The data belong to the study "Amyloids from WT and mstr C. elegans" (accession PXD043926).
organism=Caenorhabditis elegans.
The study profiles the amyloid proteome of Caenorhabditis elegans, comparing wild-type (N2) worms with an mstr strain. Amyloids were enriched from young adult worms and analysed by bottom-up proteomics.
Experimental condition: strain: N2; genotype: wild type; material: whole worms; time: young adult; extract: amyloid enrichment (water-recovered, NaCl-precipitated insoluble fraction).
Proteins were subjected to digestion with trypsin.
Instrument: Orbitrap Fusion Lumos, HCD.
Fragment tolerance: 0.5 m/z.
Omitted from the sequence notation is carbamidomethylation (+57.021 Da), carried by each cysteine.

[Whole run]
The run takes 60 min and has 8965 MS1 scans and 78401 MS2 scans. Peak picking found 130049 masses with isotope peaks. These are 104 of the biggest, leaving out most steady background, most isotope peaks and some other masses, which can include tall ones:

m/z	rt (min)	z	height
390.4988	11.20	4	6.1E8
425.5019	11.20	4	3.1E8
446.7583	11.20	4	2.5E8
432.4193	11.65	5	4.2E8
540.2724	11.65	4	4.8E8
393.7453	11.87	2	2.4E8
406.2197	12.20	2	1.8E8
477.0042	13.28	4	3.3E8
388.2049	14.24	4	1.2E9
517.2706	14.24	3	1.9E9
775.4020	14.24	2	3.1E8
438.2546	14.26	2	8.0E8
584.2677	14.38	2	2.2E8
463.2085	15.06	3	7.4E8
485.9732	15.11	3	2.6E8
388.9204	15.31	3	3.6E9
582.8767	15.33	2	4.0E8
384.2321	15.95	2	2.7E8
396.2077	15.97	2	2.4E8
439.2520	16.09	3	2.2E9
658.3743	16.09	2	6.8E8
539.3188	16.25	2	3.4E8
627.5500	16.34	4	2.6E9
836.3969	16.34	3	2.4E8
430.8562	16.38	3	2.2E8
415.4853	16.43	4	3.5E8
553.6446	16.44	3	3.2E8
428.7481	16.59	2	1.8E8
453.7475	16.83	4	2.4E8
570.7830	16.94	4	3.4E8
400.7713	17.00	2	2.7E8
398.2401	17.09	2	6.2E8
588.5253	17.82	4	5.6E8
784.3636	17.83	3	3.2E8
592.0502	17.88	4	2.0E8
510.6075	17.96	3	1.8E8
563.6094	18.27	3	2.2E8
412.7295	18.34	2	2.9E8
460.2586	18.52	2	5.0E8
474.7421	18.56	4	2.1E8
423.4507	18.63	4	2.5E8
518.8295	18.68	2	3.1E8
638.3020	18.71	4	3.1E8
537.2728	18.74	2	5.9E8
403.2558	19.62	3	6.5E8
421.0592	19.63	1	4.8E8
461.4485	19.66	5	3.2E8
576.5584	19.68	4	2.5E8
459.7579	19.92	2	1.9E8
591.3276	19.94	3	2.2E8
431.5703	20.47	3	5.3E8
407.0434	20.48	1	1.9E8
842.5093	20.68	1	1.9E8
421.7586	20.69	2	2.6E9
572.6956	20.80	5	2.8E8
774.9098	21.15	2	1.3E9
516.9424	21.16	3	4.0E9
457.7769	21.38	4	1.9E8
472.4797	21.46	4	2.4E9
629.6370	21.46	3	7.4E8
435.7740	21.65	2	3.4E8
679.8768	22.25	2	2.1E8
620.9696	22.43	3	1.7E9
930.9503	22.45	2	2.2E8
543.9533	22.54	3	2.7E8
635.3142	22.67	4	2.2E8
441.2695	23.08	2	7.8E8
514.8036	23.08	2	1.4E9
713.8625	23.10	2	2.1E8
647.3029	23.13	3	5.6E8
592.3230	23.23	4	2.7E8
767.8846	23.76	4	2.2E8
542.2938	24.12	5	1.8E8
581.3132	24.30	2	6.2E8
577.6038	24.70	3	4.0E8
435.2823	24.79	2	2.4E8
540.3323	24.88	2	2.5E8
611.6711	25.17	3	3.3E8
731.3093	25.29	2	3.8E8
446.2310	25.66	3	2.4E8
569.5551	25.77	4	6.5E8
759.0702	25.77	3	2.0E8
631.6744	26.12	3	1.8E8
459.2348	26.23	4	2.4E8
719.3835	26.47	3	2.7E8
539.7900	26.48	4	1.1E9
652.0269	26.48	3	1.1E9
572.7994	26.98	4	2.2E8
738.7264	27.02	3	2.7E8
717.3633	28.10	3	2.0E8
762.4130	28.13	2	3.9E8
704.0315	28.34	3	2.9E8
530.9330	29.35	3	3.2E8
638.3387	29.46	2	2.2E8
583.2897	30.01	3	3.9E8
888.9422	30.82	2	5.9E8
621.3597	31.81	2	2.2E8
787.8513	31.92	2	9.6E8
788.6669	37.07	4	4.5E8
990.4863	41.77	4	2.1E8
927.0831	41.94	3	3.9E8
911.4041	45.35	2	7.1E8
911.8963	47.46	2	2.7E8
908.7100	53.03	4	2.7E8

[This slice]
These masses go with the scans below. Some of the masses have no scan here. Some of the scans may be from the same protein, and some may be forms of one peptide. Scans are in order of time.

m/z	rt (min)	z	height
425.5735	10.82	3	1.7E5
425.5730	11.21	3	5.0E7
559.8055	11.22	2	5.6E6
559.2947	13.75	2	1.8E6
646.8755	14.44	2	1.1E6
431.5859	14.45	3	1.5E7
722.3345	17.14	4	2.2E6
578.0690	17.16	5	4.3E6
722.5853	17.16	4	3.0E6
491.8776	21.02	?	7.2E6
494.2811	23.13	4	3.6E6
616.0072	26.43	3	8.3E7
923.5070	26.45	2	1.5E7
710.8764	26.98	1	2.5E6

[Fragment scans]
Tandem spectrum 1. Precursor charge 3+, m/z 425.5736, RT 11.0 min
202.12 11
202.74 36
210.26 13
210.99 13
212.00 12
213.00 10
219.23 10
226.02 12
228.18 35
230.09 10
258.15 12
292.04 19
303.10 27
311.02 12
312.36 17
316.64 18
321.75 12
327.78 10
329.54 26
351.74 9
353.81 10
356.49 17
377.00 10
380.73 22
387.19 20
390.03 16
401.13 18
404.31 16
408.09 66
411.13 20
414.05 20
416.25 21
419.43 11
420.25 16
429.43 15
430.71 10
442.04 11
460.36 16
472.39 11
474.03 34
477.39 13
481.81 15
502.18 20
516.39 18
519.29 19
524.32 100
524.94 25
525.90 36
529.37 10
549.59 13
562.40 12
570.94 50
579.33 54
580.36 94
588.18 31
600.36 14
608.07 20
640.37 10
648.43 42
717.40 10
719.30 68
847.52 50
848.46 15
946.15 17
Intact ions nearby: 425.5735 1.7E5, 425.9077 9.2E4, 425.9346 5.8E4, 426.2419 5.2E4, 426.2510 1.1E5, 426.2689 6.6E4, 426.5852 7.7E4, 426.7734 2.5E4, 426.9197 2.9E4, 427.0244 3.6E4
Matches: {"VQTVKAEDTKR": "99%"}
From: Large ribosomal subunit protein eL20 (rpl-18A, O44480)
Peak identities:
mz,ion
303.10,y2
404.31,y3
202.74,y3^2+
519.29,y4
648.43,y5
719.30,y6
847.52,y7
474.03,y8^2+
524.32,y9^2+
588.18,y10^2+
228.18,b2
210.26,b2-H2O
848.46,y7 13C

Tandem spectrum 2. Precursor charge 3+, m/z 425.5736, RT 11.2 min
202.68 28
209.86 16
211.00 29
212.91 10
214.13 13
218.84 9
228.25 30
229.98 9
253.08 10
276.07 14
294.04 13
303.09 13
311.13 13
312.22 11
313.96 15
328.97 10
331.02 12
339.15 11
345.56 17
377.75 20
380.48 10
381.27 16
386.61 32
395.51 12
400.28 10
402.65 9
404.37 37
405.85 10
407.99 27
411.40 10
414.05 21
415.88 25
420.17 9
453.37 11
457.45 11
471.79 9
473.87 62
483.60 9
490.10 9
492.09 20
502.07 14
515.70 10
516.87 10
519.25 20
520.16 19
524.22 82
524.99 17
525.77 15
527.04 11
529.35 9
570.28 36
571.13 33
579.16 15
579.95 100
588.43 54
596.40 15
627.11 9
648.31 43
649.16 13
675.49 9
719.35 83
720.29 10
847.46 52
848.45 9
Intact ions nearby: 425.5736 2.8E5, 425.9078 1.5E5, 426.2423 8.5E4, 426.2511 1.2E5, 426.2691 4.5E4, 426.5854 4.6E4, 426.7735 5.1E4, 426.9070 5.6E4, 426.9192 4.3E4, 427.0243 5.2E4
The same precursor as scan 1 and at about the same time. The peaks in common include that scan's y3, y4, y5, y6, y7, y8^2+, y9^2+ and y10^2+.
Matches: {"VQTVKAEDTKR": "99%"}
From: Large ribosomal subunit protein eL20 (rpl-18A, O44480)
Peak identities:
mz,ion
404.37,y3
519.25,y4
648.31,y5
719.35,y6
847.46,y7
473.87,y8^2+
524.22,y9^2+
588.43,y10^2+
311.13,b3-H2O
400.28,a4
649.16,y5 13C
720.29,y6 13C
848.45,y7 13C

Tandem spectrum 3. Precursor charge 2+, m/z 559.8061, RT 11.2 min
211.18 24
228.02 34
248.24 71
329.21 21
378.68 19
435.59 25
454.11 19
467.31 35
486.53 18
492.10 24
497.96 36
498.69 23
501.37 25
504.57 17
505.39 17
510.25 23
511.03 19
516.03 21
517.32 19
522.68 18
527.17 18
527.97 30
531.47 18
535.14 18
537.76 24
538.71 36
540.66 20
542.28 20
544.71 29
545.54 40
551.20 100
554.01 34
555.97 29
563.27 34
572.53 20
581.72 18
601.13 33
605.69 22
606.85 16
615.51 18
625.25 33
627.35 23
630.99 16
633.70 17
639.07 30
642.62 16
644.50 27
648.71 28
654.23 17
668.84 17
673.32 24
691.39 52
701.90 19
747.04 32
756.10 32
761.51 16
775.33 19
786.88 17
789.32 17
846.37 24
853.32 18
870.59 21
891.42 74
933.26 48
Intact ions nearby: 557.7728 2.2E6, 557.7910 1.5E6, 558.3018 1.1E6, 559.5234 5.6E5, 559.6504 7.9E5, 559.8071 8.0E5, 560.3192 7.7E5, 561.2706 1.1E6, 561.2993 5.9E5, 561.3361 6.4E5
Compared with scan 1, this peptide measures about 156.10 Da lighter. Recurring here: that scan's b2. Shifted by that mass, divided by the ion's charge: scan 1's y3 to 248.24 (y2 here), y5 to 492.10 (y4 here), y6 to 563.27 (y5 here), y7 to 691.39 (y6 here), y10^2+ to 510.25 (y9^2+ here).
Matches: {"VQTVKAEDTK": "99%"}
From: Large ribosomal subunit protein eL20 (rpl-18A, O44480)
Peak identities:
mz,ion
248.24,y2
492.10,y4
563.27,y5
691.39,y6
891.42,y8
510.25,y9^2+
228.02,b2
329.21,b3
627.35,b6
673.32,y6-H2O
211.18,b2-NH3
853.32,b8-H2O

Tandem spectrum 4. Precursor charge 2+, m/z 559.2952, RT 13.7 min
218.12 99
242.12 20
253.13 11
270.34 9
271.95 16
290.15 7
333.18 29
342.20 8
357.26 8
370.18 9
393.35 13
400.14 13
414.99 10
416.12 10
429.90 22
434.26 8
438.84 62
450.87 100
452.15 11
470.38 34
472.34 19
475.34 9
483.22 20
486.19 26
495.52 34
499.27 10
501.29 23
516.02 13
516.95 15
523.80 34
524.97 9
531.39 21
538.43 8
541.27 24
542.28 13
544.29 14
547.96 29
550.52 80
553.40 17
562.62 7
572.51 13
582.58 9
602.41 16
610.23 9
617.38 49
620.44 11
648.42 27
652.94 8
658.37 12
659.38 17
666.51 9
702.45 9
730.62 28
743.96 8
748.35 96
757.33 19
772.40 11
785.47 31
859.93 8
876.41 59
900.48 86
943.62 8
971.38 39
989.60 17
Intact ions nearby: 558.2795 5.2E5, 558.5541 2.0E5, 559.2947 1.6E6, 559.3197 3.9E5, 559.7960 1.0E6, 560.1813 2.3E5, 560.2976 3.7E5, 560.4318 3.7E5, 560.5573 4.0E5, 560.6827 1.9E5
Matches: {"AGIKMFHDAK": "99%"}
From: Large ribosomal subunit protein eL20 (rpl-18A, O44480)
Peak identities:
mz,ion
218.12,y2
333.18,y3
470.38,y4
617.38,y5
748.35,y6
876.41,y7
438.84,y7^2+
989.60,y8
495.52,y8^2+
523.80,y9^2+
242.12,b3
370.18,b4
501.29,b5
648.42,b6
785.47,b7
900.48,b8
450.87,b8^2+
971.38,b9
483.22,b5-H2O
342.20,a4
550.52,precursor-H2O^2+

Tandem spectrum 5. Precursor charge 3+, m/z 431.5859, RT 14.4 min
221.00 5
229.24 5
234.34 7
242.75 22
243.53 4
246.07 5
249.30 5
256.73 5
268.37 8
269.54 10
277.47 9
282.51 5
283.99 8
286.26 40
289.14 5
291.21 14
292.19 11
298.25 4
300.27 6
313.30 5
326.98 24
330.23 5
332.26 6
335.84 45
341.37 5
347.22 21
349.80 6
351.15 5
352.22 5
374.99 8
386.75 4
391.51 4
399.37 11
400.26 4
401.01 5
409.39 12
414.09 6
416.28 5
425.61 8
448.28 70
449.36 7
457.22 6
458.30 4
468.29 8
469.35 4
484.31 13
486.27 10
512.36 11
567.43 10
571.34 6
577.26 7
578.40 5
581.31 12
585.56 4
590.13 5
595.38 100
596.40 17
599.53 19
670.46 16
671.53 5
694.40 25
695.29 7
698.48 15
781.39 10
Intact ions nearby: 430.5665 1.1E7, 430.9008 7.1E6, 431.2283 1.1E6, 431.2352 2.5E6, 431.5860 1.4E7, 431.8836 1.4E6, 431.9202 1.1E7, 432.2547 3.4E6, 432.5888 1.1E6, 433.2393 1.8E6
Matches: {"RKNLSVFTTAR": "99%"}
From: Large ribosomal subunit protein eL20 (rpl-18A, O44480)
Peak identities:
mz,ion
347.22,y3
448.28,y4
595.38,y5
298.25,y5^2+
694.40,y6
781.39,y7
399.37,b3
512.36,b4
599.53,b5
300.27,b5^2+
698.48,b6
330.23,y3-NH3
291.21,b5-H2O^2+
484.31,a4
425.61,precursor-H2O^3+
449.36,y4 13C
596.40,y5 13C
695.29,y6 13C

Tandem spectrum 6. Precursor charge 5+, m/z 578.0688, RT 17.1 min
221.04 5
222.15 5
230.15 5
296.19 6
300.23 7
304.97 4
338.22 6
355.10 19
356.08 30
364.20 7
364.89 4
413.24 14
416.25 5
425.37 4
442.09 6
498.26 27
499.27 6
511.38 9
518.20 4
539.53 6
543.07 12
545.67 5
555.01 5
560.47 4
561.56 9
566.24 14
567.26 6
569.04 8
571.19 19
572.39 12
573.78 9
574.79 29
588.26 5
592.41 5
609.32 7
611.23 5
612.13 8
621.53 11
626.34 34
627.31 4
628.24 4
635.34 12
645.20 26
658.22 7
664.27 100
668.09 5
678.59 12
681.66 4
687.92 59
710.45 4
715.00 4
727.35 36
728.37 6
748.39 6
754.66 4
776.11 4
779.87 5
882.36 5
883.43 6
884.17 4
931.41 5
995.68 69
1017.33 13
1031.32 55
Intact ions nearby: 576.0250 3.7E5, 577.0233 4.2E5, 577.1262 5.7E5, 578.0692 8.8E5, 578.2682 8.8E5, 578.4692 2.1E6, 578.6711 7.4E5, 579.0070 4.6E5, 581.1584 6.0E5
Matches: {"TGHHNMYREYRDTTVAGAVTQCYR": "99%"}
From: Large ribosomal subunit protein eL20 (rpl-18A, O44480)
Peak identities:
mz,ion
338.22,y2
498.26,y3
626.34,y4
727.35,y5
296.19,b3
621.53,b15^3+
995.68,b17^2+
1031.32,b18^2+
687.92,b18^3+
609.32,y4-NH3
645.20,b16^3+ or b10^2+
664.27,y12^2+ or b17^3+
574.79,precursor-H2O^5+
627.31,y4 13C
728.37,y5 13C

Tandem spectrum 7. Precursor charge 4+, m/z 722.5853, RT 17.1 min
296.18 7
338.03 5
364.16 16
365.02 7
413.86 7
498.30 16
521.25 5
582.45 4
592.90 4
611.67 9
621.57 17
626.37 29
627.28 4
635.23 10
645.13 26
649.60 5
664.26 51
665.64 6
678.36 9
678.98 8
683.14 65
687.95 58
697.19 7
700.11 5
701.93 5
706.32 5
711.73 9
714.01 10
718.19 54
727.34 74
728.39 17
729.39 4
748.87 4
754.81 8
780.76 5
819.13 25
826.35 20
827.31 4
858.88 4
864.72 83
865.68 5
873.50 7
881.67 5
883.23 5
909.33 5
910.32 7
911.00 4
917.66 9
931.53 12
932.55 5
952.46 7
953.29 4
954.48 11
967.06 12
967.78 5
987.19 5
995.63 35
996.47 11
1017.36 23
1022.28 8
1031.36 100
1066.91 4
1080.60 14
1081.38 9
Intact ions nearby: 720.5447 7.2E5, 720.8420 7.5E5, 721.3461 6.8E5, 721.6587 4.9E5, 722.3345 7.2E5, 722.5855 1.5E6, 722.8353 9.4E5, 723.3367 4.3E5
Matches: {"TGHHNMYREYRDTTVAGAVTQCYR with an M+1 precursor": "99%"}
From: Large ribosomal subunit protein eL20 (rpl-18A, O44480)
Peak identities:
mz,ion
498.30,y3
626.37,y4
727.34,y5
364.16,y5^2+
826.35,y6
413.86,y6^2+
954.48,y8
683.14,y17^3+
819.13,y20^3+
864.72,y21^3+
296.18,b3
678.36,b6
931.53,b15^2+
621.57,b15^3+
967.06,b16^2+
995.63,b17^2+
1031.36,b18^2+
687.95,b18^3+
1080.60,b19^2+
645.13,b16^3+ or b10^2+
664.26,y12^2+ or b17^3+
718.19,precursor-H2O^4+
627.28,y4 13C
728.39,y5 13C
827.31,y6 13C

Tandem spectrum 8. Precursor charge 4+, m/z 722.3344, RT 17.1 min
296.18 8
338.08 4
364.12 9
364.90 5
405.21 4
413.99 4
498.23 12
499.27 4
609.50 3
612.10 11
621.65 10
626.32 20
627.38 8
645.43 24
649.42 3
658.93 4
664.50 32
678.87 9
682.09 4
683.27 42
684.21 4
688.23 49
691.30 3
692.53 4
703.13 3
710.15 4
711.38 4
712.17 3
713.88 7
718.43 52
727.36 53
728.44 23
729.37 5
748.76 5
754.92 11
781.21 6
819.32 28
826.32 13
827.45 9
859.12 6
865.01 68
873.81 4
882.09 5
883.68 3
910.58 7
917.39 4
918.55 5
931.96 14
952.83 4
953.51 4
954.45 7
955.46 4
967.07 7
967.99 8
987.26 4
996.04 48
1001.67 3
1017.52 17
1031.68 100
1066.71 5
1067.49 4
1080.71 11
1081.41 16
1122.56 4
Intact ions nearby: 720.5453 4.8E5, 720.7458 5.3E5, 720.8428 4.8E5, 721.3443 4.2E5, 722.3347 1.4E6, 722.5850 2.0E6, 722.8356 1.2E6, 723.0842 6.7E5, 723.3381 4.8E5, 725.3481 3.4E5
The same neutral mass as scan 6, in a different charge state and at about the same time. The peaks in common include that scan's b3, b15^3+, y3, y4 and y5.
Matches: {"TGHHNMYREYRDTTVAGAVTQCYR": "99%"}
From: Large ribosomal subunit protein eL20 (rpl-18A, O44480)
Peak identities:
mz,ion
498.23,y3
626.32,y4
727.36,y5
364.12,y5^2+
826.32,y6
954.45,y8
296.18,b3
645.43,b10^2+
882.09,b14^2+
621.65,b15^3+
967.07,b16^2+
1080.71,b19^2+
627.38,y4 13C
728.44,y5 13C
827.45,y6 13C
955.46,y8 13C

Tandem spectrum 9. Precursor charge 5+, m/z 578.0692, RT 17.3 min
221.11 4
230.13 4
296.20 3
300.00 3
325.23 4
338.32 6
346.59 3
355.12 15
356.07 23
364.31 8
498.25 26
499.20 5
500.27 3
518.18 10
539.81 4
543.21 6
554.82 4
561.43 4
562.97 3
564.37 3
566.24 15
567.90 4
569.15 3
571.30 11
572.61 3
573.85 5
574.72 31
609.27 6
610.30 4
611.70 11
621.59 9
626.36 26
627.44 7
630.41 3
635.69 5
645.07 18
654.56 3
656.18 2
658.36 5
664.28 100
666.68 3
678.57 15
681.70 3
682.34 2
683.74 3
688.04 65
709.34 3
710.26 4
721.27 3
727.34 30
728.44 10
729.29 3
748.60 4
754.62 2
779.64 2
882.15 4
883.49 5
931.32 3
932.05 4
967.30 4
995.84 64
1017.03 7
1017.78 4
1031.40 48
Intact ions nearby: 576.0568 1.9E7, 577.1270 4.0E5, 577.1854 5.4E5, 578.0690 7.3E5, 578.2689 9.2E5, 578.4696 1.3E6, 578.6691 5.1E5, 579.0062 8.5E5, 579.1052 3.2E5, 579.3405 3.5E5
Same neutral mass as scan 8, in a different charge state and at about the same time. Shared peaks include that scan's b3, b14^2+, b15^3+, y3, y4 and y5.
Matches: {"TGHHNMYREYRDTTVAGAVTQCYR": "99%"}
From: Large ribosomal subunit protein eL20 (rpl-18A, O44480)
Peak identities:
mz,ion
338.32,y2
498.25,y3
626.36,y4
727.34,y5
296.20,b3
678.57,b6
882.15,b14^2+
621.59,b15^3+
995.84,b17^2+
1031.40,b18^2+
688.04,b18^3+
709.34,y5-H2O
645.07,b16^3+ or b10^2+
664.28,y12^2+ or b17^3+
574.72,precursor-H2O^5+
499.20,y3 13C
627.44,y4 13C
728.44,y5 13C

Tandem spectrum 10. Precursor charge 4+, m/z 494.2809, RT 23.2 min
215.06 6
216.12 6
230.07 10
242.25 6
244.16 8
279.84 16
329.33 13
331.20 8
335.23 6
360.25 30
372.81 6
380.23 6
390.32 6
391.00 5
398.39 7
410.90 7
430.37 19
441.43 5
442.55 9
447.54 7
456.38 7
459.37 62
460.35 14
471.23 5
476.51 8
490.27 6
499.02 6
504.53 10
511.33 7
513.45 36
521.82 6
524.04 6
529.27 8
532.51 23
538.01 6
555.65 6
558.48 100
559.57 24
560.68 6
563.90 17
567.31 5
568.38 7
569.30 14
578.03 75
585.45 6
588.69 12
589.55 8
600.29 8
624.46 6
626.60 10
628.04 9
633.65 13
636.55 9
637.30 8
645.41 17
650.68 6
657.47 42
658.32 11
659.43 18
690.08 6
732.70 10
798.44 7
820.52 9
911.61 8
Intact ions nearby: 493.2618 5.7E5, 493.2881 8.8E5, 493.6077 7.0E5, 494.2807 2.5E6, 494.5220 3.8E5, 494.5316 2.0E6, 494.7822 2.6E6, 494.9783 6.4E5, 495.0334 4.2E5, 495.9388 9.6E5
Matches: {"PTKALGETLNEYVVVGRK": "99%"}
From: Large ribosomal subunit protein eL20 (rpl-18A, O44480)
Peak identities:
mz,ion
360.25,y3
459.37,y4
558.48,y5
279.84,y5^2+
657.47,y6
329.33,y6^2+
820.52,y7
532.51,y9^2+
732.70,y13^2+
626.60,y17^3+
398.39,b4
511.33,b5
568.38,b6
798.44,b8
911.61,b9
456.38,b9^2+
513.45,b10^2+
578.03,b11^2+
659.43,b12^2+
380.23,b4-H2O
504.53,b10-H2O^2+
569.30,b11-NH3^2+ or b11-H2O^2+
460.35,y4 13C
559.57,y5 13C
658.32,y6 13C

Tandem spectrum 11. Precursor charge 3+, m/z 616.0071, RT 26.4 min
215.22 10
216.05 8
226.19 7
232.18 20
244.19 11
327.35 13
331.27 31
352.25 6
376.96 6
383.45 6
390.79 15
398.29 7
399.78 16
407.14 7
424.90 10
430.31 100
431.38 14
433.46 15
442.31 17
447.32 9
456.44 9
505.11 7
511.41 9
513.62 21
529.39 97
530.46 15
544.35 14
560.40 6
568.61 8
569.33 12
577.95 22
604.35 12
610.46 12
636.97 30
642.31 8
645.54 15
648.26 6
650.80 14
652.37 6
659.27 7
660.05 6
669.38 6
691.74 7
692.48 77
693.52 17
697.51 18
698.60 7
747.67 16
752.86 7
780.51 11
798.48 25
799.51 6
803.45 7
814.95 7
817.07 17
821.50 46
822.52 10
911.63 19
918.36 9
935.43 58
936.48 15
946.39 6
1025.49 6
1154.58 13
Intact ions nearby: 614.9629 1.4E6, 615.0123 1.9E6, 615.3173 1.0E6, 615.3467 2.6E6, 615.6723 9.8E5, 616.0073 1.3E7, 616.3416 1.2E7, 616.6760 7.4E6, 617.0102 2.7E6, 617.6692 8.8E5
Against scan 10, this peptide measures about 128.10 Da lighter. Recurring here: that scan's b4, b5, b8, b9, b9^2+, b10^2+ and b11^2+. Shifted by that mass: that scan's y3 to 232.18 (y2 here), y4 to 331.27 (y3 here), y5 to 430.31 (y4 here), y6 to 529.39 (y5 here), y7 to 692.48 (y6 here).
Matches: {"PTKALGETLNEYVVVGR": "99%"}
From: Large ribosomal subunit protein eL20 (rpl-18A, O44480)
Peak identities:
mz,ion
232.18,y2
331.27,y3
430.31,y4
529.39,y5
692.48,y6
821.50,y7
935.43,y8
327.35,b3
398.29,b4
511.41,b5
697.51,b7
798.48,b8
399.78,b8^2+
911.63,b9
456.44,b9^2+
1025.49,b10
513.62,b10^2+
1154.58,b11
577.95,b11^2+
803.45,y7-H2O
780.51,b8-H2O
390.79,b8-H2O^2+
447.32,b9-H2O^2+
431.38,y4 13C
530.46,y5 13C
693.52,y6 13C
698.60,b7 13C
799.51,b8 13C
822.52,y7 13C
936.48,y8 13C

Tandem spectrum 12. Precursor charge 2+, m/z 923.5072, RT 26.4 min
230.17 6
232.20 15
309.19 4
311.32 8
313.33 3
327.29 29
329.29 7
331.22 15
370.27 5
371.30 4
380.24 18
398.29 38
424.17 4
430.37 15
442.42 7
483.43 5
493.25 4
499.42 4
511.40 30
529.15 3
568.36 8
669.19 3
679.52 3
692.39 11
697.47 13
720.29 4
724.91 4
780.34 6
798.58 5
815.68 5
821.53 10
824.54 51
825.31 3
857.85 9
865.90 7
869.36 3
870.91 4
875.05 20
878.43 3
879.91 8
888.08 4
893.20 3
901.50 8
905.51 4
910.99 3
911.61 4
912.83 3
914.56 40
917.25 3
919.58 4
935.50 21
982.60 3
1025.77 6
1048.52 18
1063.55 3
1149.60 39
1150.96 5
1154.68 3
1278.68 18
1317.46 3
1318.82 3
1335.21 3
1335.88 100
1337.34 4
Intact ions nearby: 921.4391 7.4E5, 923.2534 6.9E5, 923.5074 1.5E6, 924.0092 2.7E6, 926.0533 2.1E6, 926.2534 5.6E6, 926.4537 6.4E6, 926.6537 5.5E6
Same neutral mass as scan 11, in a different charge state and at about the same time. Recurring here: that scan's b9, b11, y2, y3, y4, y6, y7 and y8.
Matches: {"PTKALGETLNEYVVVGR": "99%"}
From: Large ribosomal subunit protein eL20 (rpl-18A, O44480)
Peak identities:
mz,ion
232.20,y2
331.22,y3
430.37,y4
692.39,y6
821.53,y7
935.50,y8
1048.52,y9
1149.60,y10
1278.68,y11
1335.88,y12
724.91,y13^2+
824.54,y15^2+
875.05,y16^2+
327.29,b3
398.29,b4
511.40,b5
568.36,b6
697.47,b7
798.58,b8
911.61,b9
1154.68,b11
313.33,y3-H2O
309.19,b3-H2O
380.24,b4-H2O
679.52,b7-H2O
370.27,a4
483.43,a5
914.56,precursor-H2O^2+

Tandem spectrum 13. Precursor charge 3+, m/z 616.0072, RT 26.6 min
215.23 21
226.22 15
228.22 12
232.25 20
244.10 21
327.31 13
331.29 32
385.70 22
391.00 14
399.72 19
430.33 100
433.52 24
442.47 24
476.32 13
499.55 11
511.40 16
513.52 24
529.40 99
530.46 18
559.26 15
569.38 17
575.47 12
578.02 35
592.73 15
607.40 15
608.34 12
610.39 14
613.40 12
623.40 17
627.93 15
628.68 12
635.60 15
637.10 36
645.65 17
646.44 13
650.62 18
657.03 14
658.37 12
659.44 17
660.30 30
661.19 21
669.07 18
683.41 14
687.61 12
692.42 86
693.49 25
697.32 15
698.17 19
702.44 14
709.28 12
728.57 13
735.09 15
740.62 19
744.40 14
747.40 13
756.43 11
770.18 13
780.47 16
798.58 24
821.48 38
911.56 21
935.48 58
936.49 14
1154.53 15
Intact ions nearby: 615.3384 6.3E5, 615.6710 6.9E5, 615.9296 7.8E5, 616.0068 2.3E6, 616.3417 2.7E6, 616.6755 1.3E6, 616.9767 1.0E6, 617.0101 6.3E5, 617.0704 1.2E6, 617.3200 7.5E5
Same neutral mass as scan 12, at another charge and at about the same time. Shared peaks include that scan's b5, b9, y2, y3, y4, y6, y7 and y8.
Matches: {"PTKALGETLNEYVVVGR": "99%"}
From: Large ribosomal subunit protein eL20 (rpl-18A, O44480)
Peak identities:
mz,ion
232.25,y2
331.29,y3
430.33,y4
529.40,y5
692.42,y6
821.48,y7
935.48,y8
575.47,y10^2+
327.31,b3
511.40,b5
399.72,b8^2+
911.56,b9
513.52,b10^2+
578.02,b11^2+
780.47,b8-H2O
659.44,b12^2+ or y12-H2O^2+
610.39,precursor-H2O^3+
530.46,y5 13C
693.49,y6 13C
936.49,y8 13C

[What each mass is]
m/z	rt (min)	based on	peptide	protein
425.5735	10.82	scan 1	VQTVKAEDTKR	rpl-18A
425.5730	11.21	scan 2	VQTVKAEDTKR	rpl-18A
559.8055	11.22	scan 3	VQTVKAEDTK	rpl-18A
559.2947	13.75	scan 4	AGIKMFHDAK	rpl-18A
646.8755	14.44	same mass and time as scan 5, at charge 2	RKNLSVFTTAR	rpl-18A
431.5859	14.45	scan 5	RKNLSVFTTAR	rpl-18A
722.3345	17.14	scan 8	TGHHNMYREYRDTTVAGAVTQCYR	rpl-18A
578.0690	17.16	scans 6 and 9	TGHHNMYREYRDTTVAGAVTQCYR	rpl-18A
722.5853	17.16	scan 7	TGHHNMYREYRDTTVAGAVTQCYR with an M+1 precursor	rpl-18A
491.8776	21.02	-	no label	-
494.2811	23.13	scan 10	PTKALGETLNEYVVVGRK	rpl-18A
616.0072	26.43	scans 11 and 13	PTKALGETLNEYVVVGR	rpl-18A
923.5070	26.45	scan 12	PTKALGETLNEYVVVGR	rpl-18A
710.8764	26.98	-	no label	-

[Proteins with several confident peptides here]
- Scans 1, 2, 3, 4, 5, 6, 7, 8, 9, 10, 11, 12 and 13: 7 peptides of Large ribosomal subunit protein eL20 (rpl-18A, O44480). These scans cover residues 2-19, 91-114, 132-152 and 164-174 of its 180 residues.